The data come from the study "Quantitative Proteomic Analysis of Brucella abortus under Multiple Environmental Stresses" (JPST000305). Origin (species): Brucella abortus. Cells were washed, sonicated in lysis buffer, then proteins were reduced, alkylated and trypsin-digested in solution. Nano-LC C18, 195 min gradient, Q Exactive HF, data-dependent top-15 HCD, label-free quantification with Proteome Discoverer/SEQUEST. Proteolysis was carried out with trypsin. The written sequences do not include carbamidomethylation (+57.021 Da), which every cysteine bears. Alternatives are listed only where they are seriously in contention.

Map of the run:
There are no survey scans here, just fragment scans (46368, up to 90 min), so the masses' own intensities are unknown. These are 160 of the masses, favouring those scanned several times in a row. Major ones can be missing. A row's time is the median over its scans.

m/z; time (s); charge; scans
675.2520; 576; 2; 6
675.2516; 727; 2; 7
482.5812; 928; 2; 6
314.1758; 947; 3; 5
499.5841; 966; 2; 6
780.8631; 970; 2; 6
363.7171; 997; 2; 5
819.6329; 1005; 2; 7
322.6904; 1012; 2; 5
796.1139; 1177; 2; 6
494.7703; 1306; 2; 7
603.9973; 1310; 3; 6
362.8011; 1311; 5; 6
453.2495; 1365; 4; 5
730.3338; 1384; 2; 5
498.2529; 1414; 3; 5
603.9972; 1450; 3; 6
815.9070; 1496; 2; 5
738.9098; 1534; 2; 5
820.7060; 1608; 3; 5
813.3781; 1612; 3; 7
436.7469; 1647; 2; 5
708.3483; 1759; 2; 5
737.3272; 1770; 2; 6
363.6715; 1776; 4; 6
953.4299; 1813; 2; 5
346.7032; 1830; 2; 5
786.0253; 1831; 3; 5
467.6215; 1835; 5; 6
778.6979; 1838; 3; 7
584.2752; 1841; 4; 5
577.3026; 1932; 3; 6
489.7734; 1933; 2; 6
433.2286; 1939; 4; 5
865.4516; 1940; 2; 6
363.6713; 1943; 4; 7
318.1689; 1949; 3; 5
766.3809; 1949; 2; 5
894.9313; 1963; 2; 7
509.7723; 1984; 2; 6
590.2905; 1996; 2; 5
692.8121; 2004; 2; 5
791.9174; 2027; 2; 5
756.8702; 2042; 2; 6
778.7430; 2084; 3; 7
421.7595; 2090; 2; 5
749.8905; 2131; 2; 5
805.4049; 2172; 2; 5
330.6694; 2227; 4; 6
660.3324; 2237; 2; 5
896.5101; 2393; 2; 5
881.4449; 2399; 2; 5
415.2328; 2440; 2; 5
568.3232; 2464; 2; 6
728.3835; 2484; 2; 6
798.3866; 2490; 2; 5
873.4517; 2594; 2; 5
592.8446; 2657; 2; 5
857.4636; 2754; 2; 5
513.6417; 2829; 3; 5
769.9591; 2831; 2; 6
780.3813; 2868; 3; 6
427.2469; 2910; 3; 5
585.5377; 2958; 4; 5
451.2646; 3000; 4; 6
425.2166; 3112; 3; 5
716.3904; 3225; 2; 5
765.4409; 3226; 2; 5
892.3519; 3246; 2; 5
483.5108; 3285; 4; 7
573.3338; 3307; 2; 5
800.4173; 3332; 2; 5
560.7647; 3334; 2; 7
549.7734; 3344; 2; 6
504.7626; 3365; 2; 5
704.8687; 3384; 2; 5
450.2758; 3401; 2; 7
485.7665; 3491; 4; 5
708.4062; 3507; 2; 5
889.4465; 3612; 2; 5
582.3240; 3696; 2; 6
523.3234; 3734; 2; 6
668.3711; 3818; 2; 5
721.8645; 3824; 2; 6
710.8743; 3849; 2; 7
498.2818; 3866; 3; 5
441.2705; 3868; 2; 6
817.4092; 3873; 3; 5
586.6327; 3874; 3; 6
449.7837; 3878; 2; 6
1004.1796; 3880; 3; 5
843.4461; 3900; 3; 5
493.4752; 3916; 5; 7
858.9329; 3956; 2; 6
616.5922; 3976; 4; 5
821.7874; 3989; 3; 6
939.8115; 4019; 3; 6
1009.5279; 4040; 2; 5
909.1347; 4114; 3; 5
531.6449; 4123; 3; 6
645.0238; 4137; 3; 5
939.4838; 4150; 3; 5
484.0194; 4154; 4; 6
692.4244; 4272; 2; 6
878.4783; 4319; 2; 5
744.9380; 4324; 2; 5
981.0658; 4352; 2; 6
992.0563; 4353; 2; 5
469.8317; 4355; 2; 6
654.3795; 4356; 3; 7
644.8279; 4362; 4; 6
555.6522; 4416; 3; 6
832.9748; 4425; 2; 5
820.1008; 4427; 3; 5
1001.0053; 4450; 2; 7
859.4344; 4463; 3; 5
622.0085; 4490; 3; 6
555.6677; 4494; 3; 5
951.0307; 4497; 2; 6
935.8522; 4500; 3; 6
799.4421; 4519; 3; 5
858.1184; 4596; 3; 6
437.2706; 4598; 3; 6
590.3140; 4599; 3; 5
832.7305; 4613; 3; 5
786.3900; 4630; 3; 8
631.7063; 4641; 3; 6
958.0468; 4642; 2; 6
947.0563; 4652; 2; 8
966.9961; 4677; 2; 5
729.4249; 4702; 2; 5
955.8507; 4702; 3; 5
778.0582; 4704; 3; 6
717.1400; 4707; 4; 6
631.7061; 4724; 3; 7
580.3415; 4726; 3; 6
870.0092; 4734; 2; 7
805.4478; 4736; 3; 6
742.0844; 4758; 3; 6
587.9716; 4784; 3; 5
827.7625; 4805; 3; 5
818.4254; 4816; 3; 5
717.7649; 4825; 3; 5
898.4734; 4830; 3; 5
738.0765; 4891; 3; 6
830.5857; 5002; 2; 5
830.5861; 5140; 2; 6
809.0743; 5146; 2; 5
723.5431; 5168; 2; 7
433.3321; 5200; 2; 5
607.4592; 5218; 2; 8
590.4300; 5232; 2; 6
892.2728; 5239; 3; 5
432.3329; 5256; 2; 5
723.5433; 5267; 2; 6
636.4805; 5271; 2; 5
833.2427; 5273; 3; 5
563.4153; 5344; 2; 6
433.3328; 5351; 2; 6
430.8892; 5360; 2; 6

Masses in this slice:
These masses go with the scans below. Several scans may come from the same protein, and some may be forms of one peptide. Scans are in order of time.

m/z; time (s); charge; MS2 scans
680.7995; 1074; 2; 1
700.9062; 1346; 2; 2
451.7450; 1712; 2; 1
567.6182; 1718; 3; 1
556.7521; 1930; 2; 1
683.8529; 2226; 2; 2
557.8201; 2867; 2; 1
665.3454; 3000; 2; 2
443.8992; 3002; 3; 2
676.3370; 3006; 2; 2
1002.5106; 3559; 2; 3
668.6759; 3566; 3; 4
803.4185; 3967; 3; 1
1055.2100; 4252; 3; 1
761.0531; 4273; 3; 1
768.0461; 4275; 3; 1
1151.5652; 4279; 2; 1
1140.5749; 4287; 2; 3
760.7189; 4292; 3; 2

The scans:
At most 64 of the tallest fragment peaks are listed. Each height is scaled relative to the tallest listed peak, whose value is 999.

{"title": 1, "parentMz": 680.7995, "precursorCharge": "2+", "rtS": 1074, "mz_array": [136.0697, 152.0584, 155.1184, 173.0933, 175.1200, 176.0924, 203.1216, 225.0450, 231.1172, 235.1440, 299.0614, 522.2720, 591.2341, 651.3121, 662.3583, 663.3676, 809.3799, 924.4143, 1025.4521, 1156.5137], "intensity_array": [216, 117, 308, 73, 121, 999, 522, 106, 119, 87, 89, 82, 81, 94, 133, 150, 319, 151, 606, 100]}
Best candidate: no reliable match

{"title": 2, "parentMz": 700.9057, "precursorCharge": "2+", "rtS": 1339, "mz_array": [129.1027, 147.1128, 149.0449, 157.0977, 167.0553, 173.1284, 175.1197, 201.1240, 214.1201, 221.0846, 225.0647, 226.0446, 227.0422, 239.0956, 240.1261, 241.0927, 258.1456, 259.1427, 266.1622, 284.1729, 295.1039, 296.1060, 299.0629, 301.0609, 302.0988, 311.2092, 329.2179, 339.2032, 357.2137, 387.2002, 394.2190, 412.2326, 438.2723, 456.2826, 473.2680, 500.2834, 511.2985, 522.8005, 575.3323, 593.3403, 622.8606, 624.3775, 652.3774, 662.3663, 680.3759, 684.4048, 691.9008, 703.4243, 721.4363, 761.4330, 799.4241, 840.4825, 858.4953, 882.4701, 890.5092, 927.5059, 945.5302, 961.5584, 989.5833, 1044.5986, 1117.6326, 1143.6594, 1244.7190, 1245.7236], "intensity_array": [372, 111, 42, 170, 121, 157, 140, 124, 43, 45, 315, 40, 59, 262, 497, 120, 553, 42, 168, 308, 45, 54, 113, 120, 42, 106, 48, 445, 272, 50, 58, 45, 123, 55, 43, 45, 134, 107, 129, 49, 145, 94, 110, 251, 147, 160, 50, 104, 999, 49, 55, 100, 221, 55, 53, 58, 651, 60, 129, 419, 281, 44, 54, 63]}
Best candidate: no peptide assigned

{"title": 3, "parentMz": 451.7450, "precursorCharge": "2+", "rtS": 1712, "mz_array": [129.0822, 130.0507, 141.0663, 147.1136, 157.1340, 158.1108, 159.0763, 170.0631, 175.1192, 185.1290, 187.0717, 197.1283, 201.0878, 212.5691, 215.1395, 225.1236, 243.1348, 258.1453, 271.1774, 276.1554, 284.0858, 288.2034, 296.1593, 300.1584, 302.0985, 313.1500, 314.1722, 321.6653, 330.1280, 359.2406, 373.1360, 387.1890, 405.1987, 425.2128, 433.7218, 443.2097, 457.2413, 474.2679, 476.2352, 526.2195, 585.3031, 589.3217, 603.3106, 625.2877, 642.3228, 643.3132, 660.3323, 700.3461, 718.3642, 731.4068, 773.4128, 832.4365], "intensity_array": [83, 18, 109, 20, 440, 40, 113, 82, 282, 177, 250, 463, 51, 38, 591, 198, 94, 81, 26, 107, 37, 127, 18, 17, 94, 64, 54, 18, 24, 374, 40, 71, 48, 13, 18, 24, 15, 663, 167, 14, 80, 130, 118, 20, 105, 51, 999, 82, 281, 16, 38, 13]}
Best candidate: ALEIAEEK
ID confidence: high
Matched peaks: 147.1136 = y(1), 276.1554 = y(2), 405.1987 = y(3), 476.2352 = y(4), 589.3217 = y(5), 718.3642 = y(6), 185.1290 = b(2), 314.1722 = b(3), 258.1453 = y(2)-H2O, 387.1890 = y(3)-H2O, 296.1593 = b(3)-H2O, 157.1340 = a(2), 330.1280 = AEE internal
Probable second peptide in the scan: ELGEDAIR, 2+, precursor 451.73. Ions: 175.1192 = y(1), 243.1348 = b(2), 288.2034 = y(2), 300.1584 = b(3), 359.2406 = y(3), 474.2679 = y(4), 603.3106 = y(5), 660.3323 = y(6), 773.4128 = y(7)

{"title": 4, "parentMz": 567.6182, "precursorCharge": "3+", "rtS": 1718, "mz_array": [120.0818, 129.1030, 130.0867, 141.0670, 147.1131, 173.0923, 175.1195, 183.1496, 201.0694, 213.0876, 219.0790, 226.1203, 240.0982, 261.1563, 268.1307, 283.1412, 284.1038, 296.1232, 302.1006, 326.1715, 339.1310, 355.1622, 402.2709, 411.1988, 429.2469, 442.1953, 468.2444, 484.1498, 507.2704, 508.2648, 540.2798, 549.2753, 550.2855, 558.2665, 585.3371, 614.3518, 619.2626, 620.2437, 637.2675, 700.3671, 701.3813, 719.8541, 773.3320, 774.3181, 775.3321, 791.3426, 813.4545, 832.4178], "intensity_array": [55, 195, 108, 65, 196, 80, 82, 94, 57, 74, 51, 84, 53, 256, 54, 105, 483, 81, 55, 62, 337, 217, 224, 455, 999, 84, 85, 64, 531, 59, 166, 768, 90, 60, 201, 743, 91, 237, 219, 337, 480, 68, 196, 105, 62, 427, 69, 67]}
Best candidate: QQHGDAPGPLDGVPANK
ID confidence: high
Matched peaks: 147.1131 = y(1), 261.1563 = y(2), 429.2469 = y(4), 585.3371 = y(6), 700.3671 = y(7), 813.4545 = y(8), 637.2675 = b(6), 791.3426 = b(8), 129.1030 = y(1)-H2O, 130.0867 = y(1)-NH3, 240.0982 = b(2)-NH3, 619.2626 = b(6)-H2O, 620.2437 = b(6)-NH3, 773.3320 = b(8)-H2O, 774.3181 = b(8)-NH3, 226.1203 = APG internal, 283.1412 = PAN internal, 326.1715 = PLD internal

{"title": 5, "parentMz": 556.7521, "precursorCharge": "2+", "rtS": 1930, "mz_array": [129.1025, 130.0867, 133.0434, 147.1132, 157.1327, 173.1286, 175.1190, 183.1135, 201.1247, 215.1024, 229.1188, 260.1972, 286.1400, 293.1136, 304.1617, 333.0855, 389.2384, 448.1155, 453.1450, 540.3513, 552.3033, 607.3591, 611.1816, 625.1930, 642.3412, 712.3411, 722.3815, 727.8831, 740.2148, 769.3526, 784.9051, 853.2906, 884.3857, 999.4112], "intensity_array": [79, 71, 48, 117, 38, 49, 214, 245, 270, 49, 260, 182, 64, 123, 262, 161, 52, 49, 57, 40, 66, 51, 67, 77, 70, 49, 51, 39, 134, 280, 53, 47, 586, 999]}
Best candidate: IDDGCYEIK
ID confidence: high
Matched peaks: 147.1132 = y(1), 260.1972 = y(2), 389.2384 = y(3), 552.3033 = y(4), 712.3411 = y(5), 769.3526 = y(6), 884.3857 = y(7), 999.4112 = y(8), 229.1188 = b(2), 129.1025 = y(1)-H2O, 130.0867 = y(1)-NH3, 201.1247 = a(2), 293.1136 = YE internal, 333.0855 = DGC internal, 448.1155 = DDGC internal, 453.1450 = CYE internal, 133.0434 = imm(C(cam))

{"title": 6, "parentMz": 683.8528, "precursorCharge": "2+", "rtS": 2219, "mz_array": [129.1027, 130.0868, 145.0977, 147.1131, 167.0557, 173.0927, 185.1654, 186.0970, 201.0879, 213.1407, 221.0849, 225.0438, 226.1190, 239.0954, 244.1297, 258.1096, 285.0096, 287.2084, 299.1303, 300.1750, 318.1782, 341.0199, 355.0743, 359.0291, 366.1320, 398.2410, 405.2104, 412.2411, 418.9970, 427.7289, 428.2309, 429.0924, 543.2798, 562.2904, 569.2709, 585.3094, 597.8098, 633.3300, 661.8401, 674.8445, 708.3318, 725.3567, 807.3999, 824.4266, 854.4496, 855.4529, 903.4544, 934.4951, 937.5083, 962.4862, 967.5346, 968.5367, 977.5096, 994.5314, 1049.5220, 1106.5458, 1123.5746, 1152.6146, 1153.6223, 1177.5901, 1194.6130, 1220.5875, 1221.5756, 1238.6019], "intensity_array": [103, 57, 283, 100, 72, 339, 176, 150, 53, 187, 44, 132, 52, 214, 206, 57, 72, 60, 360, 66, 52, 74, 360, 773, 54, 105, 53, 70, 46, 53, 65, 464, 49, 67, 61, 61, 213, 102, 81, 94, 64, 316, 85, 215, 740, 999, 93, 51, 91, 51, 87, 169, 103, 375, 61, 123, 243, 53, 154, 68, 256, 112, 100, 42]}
Best candidate: no reliable match

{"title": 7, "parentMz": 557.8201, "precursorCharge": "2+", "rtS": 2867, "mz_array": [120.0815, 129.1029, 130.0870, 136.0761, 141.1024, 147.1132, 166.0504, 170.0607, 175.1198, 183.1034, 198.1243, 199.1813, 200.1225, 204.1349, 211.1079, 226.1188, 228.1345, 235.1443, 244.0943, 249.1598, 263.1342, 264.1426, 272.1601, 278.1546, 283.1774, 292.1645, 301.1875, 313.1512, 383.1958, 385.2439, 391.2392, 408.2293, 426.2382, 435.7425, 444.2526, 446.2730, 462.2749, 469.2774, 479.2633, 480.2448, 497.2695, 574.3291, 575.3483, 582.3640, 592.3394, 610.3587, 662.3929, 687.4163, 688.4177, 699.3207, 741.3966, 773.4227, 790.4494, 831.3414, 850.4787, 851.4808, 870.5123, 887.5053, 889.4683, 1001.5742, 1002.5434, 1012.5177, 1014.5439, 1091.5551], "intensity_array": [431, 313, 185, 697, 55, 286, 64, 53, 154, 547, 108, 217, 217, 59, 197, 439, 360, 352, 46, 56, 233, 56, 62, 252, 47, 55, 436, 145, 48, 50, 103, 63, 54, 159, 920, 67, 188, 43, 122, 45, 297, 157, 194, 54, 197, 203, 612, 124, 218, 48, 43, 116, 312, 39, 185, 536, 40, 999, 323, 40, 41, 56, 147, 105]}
Best candidate: INPQSLAIMK
ID confidence: high
Matched peaks: 147.1132 = y(1), 278.1546 = y(2), 391.2392 = y(3), 462.2749 = y(4), 662.3929 = y(6), 790.4494 = y(7), 887.5053 = y(8), 444.2526 = y(8) 2+, 228.1345 = b(2), 129.1029 = y(1)-H2O, 130.0870 = y(1)-NH3, 773.4227 = y(7)-NH3, 435.7425 = y(8)-NH3 2+, 211.1079 = b(2)-NH3, 272.1601 = SLA internal, 313.1512 = PQS internal, 385.2439 = SLAI internal, 426.2382 = PQSL internal, 497.2695 = PQSLA internal, 610.3587 = PQSLAI internal
Probable second peptide in the scan: VYYLQSALR, 2+, precursor 556.81. Ions: 175.1198 = y(1), 446.2730 = y(4), 574.3291 = y(5), 687.4163 = y(6), 850.4787 = y(7)

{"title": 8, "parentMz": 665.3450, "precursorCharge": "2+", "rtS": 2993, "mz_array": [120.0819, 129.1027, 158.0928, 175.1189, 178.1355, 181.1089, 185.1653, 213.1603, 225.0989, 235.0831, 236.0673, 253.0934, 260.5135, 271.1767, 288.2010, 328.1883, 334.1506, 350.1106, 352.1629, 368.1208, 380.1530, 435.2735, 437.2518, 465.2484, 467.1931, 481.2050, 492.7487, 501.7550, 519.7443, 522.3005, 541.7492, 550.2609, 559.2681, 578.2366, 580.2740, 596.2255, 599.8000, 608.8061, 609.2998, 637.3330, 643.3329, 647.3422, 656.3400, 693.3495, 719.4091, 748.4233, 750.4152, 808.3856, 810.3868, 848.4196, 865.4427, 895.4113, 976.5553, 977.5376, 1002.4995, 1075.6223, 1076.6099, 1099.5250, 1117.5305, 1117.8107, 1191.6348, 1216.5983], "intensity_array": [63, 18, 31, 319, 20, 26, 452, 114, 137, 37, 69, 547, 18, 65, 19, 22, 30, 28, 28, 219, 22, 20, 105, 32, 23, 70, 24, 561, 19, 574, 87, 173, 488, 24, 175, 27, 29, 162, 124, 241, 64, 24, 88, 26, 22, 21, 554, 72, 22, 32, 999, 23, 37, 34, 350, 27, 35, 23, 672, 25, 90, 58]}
Best candidate: LVDHDLDSFIR
ID confidence: high
Matched peaks: 175.1189 = y(1), 288.2010 = y(2), 435.2735 = y(3), 522.3005 = y(4), 637.3330 = y(5), 750.4152 = y(6), 865.4427 = y(7), 1002.4995 = y(8), 501.7550 = y(8) 2+, 1117.5305 = y(9), 559.2681 = y(9) 2+, 1216.5983 = y(10), 608.8061 = y(10) 2+, 213.1603 = b(2), 328.1883 = b(3), 465.2484 = b(4), 580.2740 = b(5), 693.3495 = b(6), 808.3856 = b(7), 895.4113 = b(8), 158.0928 = y(1)-NH3, 271.1767 = y(2)-NH3, 848.4196 = y(7)-NH3, 492.7487 = y(8)-H2O 2+, 1099.5250 = y(9)-H2O, 550.2609 = y(9)-H2O 2+, 599.8000 = y(10)-H2O 2+, 185.1653 = a(2), 437.2518 = a(4), 656.3400 = parent-H2O 2+, 225.0989 = DH-CO internal, 253.0934 = DH internal, 352.1629 = VDH internal, 368.1208 = DHD internal, 467.1931 = VDHD internal, 481.2050 = DHDL internal, 120.0819 = imm(F)

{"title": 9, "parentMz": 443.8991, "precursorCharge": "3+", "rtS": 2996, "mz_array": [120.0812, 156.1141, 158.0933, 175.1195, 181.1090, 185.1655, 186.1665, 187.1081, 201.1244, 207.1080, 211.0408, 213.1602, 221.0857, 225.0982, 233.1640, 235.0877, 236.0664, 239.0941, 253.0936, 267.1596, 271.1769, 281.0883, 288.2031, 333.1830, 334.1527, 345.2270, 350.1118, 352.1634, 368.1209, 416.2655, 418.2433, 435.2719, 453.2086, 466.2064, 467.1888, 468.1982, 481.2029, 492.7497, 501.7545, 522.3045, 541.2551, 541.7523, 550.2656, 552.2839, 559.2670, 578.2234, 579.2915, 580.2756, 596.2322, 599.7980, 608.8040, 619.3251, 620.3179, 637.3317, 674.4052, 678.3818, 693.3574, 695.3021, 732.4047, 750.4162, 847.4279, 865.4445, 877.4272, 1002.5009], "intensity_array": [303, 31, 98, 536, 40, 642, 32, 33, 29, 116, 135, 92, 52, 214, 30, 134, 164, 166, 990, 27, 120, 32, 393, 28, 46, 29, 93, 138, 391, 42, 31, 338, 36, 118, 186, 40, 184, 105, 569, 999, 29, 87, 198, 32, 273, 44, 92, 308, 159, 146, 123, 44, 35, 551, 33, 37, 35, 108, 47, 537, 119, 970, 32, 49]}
The same neutral mass as scan 8, in a different charge state and at about the same time. Recurring here: scan 8's y(4), y(5), y(6), y(7), y(8), y(8) 2+, y(9) 2+ and y(10) 2+.
Best candidate: LVDHDLDSFIR
ID confidence: high
Matched peaks: 175.1195 = y(1), 288.2031 = y(2), 435.2719 = y(3), 522.3045 = y(4), 637.3317 = y(5), 750.4162 = y(6), 865.4445 = y(7), 1002.5009 = y(8), 501.7545 = y(8) 2+, 559.2670 = y(9) 2+, 608.8040 = y(10) 2+, 213.1602 = b(2), 580.2756 = b(5), 693.3574 = b(6), 158.0933 = y(1)-NH3, 271.1769 = y(2)-NH3, 418.2433 = y(3)-NH3, 619.3251 = y(5)-H2O, 732.4047 = y(6)-H2O, 847.4279 = y(7)-H2O, 492.7497 = y(8)-H2O 2+, 550.2656 = y(9)-H2O 2+, 599.7980 = y(10)-H2O 2+, 185.1655 = a(2), 225.0982 = DH-CO internal, 253.0936 = DH internal, 352.1634 = VDH internal, 368.1209 = DHD internal, 467.1888 = VDHD internal, 481.2029 = DHDL internal, 120.0812 = imm(F), 186.1665 = a(2) isotope

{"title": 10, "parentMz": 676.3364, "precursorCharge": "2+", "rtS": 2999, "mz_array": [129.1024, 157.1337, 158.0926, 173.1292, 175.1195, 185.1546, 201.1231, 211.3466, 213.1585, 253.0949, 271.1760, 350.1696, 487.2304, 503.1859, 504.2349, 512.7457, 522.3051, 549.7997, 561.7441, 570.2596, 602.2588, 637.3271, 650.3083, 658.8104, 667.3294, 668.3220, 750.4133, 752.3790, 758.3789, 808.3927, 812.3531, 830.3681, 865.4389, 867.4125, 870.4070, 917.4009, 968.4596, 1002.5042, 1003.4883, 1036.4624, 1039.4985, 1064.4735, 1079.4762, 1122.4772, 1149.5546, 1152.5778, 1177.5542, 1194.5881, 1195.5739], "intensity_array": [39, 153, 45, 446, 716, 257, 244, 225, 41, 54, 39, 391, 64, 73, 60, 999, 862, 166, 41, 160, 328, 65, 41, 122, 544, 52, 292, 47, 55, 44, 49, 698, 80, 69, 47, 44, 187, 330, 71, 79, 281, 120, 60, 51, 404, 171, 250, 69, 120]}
Relative to scan 9, the neutral mass is about 21.98 Da heavier. Shared peaks include that scan's b(2), y(1), y(4), y(5), y(6), y(7) and y(8). Shifted by that mass, divided by the ion's charge: that scan's b(5) to 602.2588, y(9) 2+ to 570.2596.
Best candidate: LVDHDLDSFIR + a sodium ion in place of a proton (+21.982 Da) (site open)
ID confidence: fairly high
Matched peaks: 175.1195 = y(1), 522.3051 = y(4), 637.3271 = y(5), 750.4133 = y(6), 865.4389 = y(7), 1002.5042 = y(8), 570.2596 = y(9) 2+, 213.1585 = b(2), 350.1696 = b(3), 487.2304 = b(4), 602.2588 = b(5), 830.3681 = b(7), 917.4009 = b(8), 1064.4735 = b(9), 1177.5542 = b(10), 158.0926 = y(1)-NH3, 271.1760 = y(2)-NH3, 1122.4772 = y(9)-NH3, 561.7441 = y(9)-NH3 2+, 812.3531 = b(7)-H2O, 1149.5546 = a(10), 667.3294 = parent-H2O 2+, 253.0949 = HD internal, 503.1859 = D(+21.98)HDL internal

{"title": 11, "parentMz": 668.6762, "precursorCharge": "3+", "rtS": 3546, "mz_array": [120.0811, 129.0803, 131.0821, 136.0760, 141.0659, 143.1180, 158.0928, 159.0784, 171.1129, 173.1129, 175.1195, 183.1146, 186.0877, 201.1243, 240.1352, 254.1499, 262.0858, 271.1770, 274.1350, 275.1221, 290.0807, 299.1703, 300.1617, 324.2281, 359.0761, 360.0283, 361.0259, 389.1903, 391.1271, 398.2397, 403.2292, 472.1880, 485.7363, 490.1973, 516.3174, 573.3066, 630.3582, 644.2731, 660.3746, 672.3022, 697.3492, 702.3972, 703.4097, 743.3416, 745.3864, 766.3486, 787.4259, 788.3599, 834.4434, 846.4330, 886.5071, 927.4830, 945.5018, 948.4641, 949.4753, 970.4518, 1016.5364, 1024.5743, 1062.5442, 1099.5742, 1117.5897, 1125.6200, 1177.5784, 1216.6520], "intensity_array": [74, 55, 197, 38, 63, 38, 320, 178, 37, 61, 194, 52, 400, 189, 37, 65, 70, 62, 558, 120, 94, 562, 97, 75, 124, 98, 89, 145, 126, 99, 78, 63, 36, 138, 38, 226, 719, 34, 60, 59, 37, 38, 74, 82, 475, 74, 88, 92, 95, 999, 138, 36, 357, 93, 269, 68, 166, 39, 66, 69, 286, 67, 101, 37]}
Best candidate: NAIVTCEVTAVTDGGLEVR
ID confidence: high
Matched peaks: 175.1195 = y(1), 403.2292 = y(3), 516.3174 = y(4), 630.3582 = y(6), 745.3864 = y(7), 846.4330 = y(8), 945.5018 = y(9), 1016.5364 = y(10), 1117.5897 = y(11), 1216.6520 = y(12), 186.0877 = b(2), 299.1703 = b(3), 398.2397 = b(4), 788.3599 = b(7), 927.4830 = y(9)-H2O, 1099.5742 = y(11)-H2O, 158.0928 = a(2), 271.1770 = a(3), 143.1180 = AV-CO internal, 171.1129 = AV internal, 183.1146 = VT-H2O internal, 201.1243 = VT internal, 262.0858 = TC internal, 290.0807 = CE internal, 391.1271 = TCE internal, 490.1973 = VTCE internal

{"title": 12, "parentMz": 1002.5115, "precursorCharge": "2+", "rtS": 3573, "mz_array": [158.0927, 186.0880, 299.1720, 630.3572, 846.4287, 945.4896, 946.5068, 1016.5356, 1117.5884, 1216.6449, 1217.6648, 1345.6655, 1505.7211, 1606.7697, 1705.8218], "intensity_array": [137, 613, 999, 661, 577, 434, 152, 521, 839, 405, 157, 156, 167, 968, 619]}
Same neutral mass as scan 11, in a different charge state and at about the same time. The peaks in common include that scan's b(2), b(3), y(6), y(8), y(9), y(10), y(11) and y(12).
Best candidate: NAIVTCEVTAVTDGGLEVR
ID confidence: high
Matched peaks: 630.3572 = y(6), 846.4287 = y(8), 945.4896 = y(9), 1016.5356 = y(10), 1117.5884 = y(11), 1216.6449 = y(12), 1505.7211 = y(14), 1606.7697 = y(15), 1705.8218 = y(16), 186.0880 = b(2), 299.1720 = b(3), 158.0927 = a(2)

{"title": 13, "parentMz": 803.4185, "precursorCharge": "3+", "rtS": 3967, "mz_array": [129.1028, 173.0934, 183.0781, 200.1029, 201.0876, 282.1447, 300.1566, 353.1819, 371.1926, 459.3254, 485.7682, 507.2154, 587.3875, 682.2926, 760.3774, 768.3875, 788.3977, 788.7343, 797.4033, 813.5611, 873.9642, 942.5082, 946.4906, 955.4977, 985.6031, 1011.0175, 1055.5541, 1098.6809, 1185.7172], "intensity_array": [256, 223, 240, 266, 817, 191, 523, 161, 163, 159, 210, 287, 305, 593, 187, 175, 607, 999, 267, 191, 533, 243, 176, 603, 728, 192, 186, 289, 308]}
Best candidate: EAVAQYGSSDSGASLGDILGAALKK
ID confidence: fairly high
Matched peaks: 459.3254 = y(4), 587.3875 = y(6), 813.5611 = y(8), 985.6031 = y(10), 1098.6809 = y(11), 1185.7172 = y(12), 873.9642 = y(19) 2+, 955.4977 = y(20) 2+, 201.0876 = b(2), 300.1566 = b(3), 371.1926 = b(4), 129.1028 = y(1)-H2O, 946.4906 = y(20)-H2O 2+, 1011.0175 = y(21)-NH3 2+, 183.0781 = b(2)-H2O, 282.1447 = b(3)-H2O, 353.1819 = b(4)-H2O, 173.0934 = a(2), 797.4033 = parent-H2O 3+, 200.1029 = AQ internal

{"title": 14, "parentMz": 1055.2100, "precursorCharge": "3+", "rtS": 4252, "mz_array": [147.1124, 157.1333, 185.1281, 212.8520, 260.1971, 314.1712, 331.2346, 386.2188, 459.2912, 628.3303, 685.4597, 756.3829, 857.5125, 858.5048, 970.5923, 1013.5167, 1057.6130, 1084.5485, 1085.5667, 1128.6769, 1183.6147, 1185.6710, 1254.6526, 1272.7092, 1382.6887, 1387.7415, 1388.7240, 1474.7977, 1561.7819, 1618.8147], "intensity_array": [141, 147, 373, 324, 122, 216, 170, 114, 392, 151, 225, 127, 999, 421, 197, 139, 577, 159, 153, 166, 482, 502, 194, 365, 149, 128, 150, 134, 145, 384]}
Compared with scan 3, this peptide measures about 2261.13 Da heavier. Shared peaks include that scan's b(2), b(3) and y(1).
Best candidate: ALEIAEEKEAVAQYGSSDSGASLGDILGAALK
ID confidence: high
Matched peaks: 147.1124 = y(1), 260.1971 = y(2), 331.2346 = y(3), 459.2912 = y(5), 685.4597 = y(7), 857.5125 = y(9), 970.5923 = y(10), 1057.6130 = y(11), 1128.6769 = y(12), 1185.6710 = y(13), 1272.7092 = y(14), 1387.7415 = y(15), 1474.7977 = y(16), 1561.7819 = y(17), 1618.8147 = y(18), 185.1281 = b(2), 314.1712 = b(3), 756.3829 = b(7), 1013.5167 = b(9), 1084.5485 = b(10), 1183.6147 = b(11), 1254.6526 = b(12), 1382.6887 = b(13), 157.1333 = a(2)

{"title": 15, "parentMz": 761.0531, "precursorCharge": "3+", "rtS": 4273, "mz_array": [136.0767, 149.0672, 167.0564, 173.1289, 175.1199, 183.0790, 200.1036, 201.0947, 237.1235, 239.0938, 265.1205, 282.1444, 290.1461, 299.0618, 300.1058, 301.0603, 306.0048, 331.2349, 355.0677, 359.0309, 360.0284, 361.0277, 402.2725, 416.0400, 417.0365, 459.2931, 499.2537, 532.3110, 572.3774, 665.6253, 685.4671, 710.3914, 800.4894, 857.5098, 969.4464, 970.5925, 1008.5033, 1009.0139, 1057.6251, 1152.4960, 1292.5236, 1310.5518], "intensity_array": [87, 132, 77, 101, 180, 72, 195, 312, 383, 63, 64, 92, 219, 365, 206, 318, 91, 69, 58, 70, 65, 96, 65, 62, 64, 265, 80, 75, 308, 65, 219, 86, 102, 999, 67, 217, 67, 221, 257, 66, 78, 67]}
Best candidate: EAVAQYGSSDSGASLGDILGAALK with an M+1 precursor
ID confidence: fairly high
Matched peaks: 331.2349 = y(3), 402.2725 = y(4), 459.2931 = y(5), 572.3774 = y(6), 685.4671 = y(7), 800.4894 = y(8), 857.5098 = y(9), 970.5925 = y(10), 1057.6251 = y(11), 499.2537 = b(5), 1310.5518 = b(14), 183.0790 = b(2)-H2O, 282.1444 = b(3)-H2O, 200.1036 = AQ internal, 136.0767 = imm(Y)

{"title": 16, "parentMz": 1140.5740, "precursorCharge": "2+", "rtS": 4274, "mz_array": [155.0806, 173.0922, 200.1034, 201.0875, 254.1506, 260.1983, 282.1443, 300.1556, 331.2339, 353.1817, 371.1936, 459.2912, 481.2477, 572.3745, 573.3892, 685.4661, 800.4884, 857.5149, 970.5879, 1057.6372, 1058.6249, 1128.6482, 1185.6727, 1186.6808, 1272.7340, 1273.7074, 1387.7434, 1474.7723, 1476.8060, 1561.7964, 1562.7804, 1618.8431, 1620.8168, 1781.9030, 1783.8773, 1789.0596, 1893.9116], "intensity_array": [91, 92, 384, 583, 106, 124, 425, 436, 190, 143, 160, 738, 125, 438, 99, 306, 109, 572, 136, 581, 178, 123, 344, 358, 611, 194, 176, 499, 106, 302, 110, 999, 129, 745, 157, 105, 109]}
Relative to scan 13, this peptide measures about 128.10 Da lighter. Shared peaks include that scan's b(2), b(3) and b(4). Shifted by that mass: scan 13's y(4) to 331.2339 (y(3) here), y(6) to 459.2912 (y(5) here), y(8) to 685.4661 (y(7) here), y(10) to 857.5149 (y(9) here), y(11) to 970.5879 (y(10) here).
Best candidate: EAVAQYGSSDSGASLGDILGAALK
ID confidence: high
Matched peaks: 260.1983 = y(2), 331.2339 = y(3), 459.2912 = y(5), 572.3745 = y(6), 685.4661 = y(7), 800.4884 = y(8), 857.5149 = y(9), 970.5879 = y(10), 1057.6372 = y(11), 1128.6482 = y(12), 1185.6727 = y(13), 1272.7340 = y(14), 1387.7434 = y(15), 1474.7723 = y(16), 1561.7964 = y(17), 1618.8431 = y(18), 1781.9030 = y(19), 201.0875 = b(2), 300.1556 = b(3), 371.1936 = b(4), 282.1443 = b(3)-H2O, 353.1817 = b(4)-H2O, 481.2477 = b(5)-H2O, 173.0922 = a(2), 200.1034 = AQ internal, 1186.6808 = y(13) isotope

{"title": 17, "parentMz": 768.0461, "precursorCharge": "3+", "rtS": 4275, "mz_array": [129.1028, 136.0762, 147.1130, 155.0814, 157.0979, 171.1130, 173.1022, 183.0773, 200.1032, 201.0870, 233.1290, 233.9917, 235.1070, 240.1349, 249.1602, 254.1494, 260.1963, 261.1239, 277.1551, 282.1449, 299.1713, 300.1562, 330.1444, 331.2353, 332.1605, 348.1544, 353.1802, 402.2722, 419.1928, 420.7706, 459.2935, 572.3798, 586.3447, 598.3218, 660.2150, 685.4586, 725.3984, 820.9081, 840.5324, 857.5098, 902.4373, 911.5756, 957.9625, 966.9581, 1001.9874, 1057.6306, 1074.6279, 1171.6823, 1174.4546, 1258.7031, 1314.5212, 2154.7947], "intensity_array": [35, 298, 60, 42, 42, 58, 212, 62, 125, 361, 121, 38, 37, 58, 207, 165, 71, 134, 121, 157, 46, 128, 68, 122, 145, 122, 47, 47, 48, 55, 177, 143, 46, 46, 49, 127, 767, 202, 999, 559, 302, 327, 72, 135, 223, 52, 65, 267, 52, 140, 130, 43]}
Relative to scan 16, this peptide measures about 21.98 Da heavier. The peaks in common include scan 16's b(3), y(2), y(3), y(5), y(6), y(7), y(9) and y(11).
Best candidate: EAVAQYGSSDSGASLGDILGAALK, carrying a sodium ion in place of a proton (+21.982 Da) at an undetermined site
ID confidence: fairly high
Matched peaks: 147.1130 = y(1), 260.1963 = y(2), 331.2353 = y(3), 402.2722 = y(4), 459.2935 = y(5), 572.3798 = y(6), 685.4586 = y(7), 857.5098 = y(9), 1057.6306 = y(11), 820.9081 = y(18) 2+, 902.4373 = y(19) 2+, 1001.9874 = y(21) 2+, 201.0870 = b(2), 300.1562 = b(3), 1174.4546 = b(12), 129.1028 = y(1)-H2O, 957.9625 = y(20)-NH3 2+, 183.0773 = b(2)-H2O, 282.1449 = b(3)-H2O, 353.1802 = b(4)-H2O, 1314.5212 = b(14)-H2O, 171.1130 = AV internal, 200.1032 = AQ internal, 299.1713 = VAQ internal, 136.0762 = imm(Y)

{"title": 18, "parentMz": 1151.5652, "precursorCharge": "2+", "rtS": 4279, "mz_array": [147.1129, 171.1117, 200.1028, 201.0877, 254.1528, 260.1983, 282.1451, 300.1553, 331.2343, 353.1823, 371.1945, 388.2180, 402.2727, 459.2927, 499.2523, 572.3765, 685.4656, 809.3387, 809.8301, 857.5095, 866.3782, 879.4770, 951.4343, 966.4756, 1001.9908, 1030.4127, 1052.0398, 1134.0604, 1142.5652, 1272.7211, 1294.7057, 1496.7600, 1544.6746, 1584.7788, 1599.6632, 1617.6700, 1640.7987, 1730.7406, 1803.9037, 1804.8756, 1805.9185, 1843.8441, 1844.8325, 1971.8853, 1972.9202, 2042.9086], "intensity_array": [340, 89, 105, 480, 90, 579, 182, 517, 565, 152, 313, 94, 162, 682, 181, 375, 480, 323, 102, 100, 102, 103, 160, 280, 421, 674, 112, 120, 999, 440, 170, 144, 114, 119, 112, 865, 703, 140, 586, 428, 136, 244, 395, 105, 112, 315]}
Same neutral mass as scan 17, at another charge and at about the same time. The peaks in common include scan 17's y(2), y(3), y(4), y(5), y(6), y(7), y(9) and y(21) 2+.
Best candidate: EAVAQYGSSDSGASLGDILGAALK with a sodium ion in place of a proton (+21.982 Da); the site is not settled
ID confidence: fairly high
Matched peaks: 147.1129 = y(1), 260.1983 = y(2), 331.2343 = y(3), 402.2727 = y(4), 459.2927 = y(5), 572.3765 = y(6), 685.4656 = y(7), 857.5095 = y(9), 1272.7211 = y(14), 1496.7600 = y(16), 1640.7987 = y(18), 1803.9037 = y(19), 966.4756 = y(20) 2+, 1001.9908 = y(21) 2+, 201.0877 = b(2), 300.1553 = b(3), 371.1945 = b(4), 499.2523 = b(5), 1030.4127 = b(10), 1617.6700 = b(17), 1730.7406 = b(18), 1843.8441 = b(19), 1971.8853 = b(21), 2042.9086 = b(22), 282.1451 = b(3)-H2O, 353.1823 = b(4)-H2O, 1599.6632 = b(17)-H2O, 1142.5652 = parent-H2O 2+, 171.1117 = AV internal, 200.1028 = AQ internal, 1844.8325 = b(19) isotope

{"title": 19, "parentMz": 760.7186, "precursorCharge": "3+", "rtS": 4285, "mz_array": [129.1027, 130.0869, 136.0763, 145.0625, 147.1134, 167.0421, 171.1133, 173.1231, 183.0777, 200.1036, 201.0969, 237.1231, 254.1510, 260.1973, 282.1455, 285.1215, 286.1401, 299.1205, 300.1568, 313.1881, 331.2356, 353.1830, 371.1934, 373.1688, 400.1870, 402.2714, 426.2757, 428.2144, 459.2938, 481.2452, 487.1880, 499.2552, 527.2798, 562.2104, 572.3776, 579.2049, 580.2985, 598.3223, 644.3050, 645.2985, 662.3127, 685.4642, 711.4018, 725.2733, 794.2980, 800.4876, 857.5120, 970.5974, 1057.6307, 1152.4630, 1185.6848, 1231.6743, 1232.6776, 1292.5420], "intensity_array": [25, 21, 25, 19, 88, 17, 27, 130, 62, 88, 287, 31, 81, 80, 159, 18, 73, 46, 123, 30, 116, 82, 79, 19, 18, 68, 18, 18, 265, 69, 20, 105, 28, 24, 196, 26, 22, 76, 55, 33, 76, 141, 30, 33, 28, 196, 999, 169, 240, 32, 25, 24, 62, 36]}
The same neutral mass as scan 16, at another charge and at about the same time. Recurring here: scan 16's y(5), y(6), y(7), y(8), y(9), y(10), y(11) and y(13).
Best candidate: EAVAQYGSSDSGASLGDILGAALK
ID confidence: high
Matched peaks: 147.1134 = y(1), 260.1973 = y(2), 331.2356 = y(3), 402.2714 = y(4), 459.2938 = y(5), 572.3776 = y(6), 685.4642 = y(7), 800.4876 = y(8), 857.5120 = y(9), 970.5974 = y(10), 1057.6307 = y(11), 1185.6848 = y(13), 300.1568 = b(3), 371.1934 = b(4), 499.2552 = b(5), 662.3127 = b(6), 129.1027 = y(1)-H2O, 130.0869 = y(1)-NH3, 183.0777 = b(2)-H2O, 282.1455 = b(3)-H2O, 353.1830 = b(4)-H2O, 481.2452 = b(5)-H2O, 644.3050 = b(6)-H2O, 1292.5420 = b(14)-H2O, 145.0625 = GS internal, 171.1133 = AV internal, 200.1036 = AQ internal, 286.1401 = LGD internal, 313.1881 = LGAA internal, 136.0763 = imm(Y)

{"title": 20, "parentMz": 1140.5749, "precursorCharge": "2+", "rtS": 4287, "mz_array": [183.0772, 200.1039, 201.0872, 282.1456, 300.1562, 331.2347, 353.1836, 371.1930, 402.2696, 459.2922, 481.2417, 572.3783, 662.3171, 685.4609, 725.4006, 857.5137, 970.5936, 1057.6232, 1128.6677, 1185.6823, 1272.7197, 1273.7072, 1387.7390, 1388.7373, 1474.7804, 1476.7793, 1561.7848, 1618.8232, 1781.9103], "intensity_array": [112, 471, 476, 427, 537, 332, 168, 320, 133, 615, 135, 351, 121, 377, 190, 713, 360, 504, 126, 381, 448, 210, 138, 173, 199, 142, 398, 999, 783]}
Same neutral mass as scan 19, in a different charge state and at about the same time. Recurring here: scan 19's y(4), y(5), y(6), y(7), y(9), y(10), y(11) and y(13).
Best candidate: EAVAQYGSSDSGASLGDILGAALK
ID confidence: high
Matched peaks: 331.2347 = y(3), 402.2696 = y(4), 459.2922 = y(5), 572.3783 = y(6), 685.4609 = y(7), 857.5137 = y(9), 970.5936 = y(10), 1057.6232 = y(11), 1128.6677 = y(12), 1185.6823 = y(13), 1272.7197 = y(14), 1387.7390 = y(15), 1474.7804 = y(16), 1561.7848 = y(17), 1618.8232 = y(18), 1781.9103 = y(19), 201.0872 = b(2), 300.1562 = b(3), 371.1930 = b(4), 662.3171 = b(6), 183.0772 = b(2)-H2O, 282.1456 = b(3)-H2O, 353.1836 = b(4)-H2O, 481.2417 = b(5)-H2O, 200.1039 = AQ internal, 1388.7373 = y(15) isotope

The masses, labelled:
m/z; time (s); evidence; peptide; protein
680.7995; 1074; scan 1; unknown; -
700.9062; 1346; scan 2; unknown; -
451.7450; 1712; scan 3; ALEIAEEK; rpsA
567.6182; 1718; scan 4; QQHGDAPGPLDGVPANK; PepSY domain-containing protein (Q579L7)
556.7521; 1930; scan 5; IDDGCYEIK; PepSY domain-containing protein (Q579L7)
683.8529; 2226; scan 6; unknown; -
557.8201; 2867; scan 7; INPQSLAIMK; PepSY domain-containing protein (Q579L7)
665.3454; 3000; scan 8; LVDHDLDSFIR; rpsA
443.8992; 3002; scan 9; LVDHDLDSFIR; rpsA
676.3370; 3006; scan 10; LVDHDLDSFIR with a sodium ion in place of a proton (+21.982 Da); the site is not settled; rpsA
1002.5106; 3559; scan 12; NAIVTCEVTAVTDGGLEVR; rpsA
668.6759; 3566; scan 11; NAIVTCEVTAVTDGGLEVR; rpsA
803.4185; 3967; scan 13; EAVAQYGSSDSGASLGDILGAALKK; rpsA
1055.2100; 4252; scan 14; ALEIAEEKEAVAQYGSSDSGASLGDILGAALK; rpsA
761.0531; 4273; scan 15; EAVAQYGSSDSGASLGDILGAALK with an M+1 precursor; rpsA
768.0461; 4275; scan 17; EAVAQYGSSDSGASLGDILGAALK plus a sodium ion in place of a proton (+21.982 Da), site not determined; rpsA
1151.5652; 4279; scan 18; EAVAQYGSSDSGASLGDILGAALK plus a sodium ion in place of a proton (+21.982 Da), site not determined; rpsA
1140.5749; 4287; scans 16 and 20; EAVAQYGSSDSGASLGDILGAALK; rpsA
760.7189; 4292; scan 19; EAVAQYGSSDSGASLGDILGAALK; rpsA

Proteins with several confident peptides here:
- Scans 3, 8, 9, 10, 11, 12, 13, 14, 15, 16, 17, 18, 19 and 20: 6 peptides of 30S ribosomal protein S1 (rpsA, Q57FY6). These scans cover residues 459-488 and 530-562 of its 566 residues.
- Scans 4, 5 and 7: 3 peptides of PepSY domain-containing protein (BruAb2_0226, Q579L7). These scans cover residues 14-22, 35-44 and 61-77 of its 90 residues.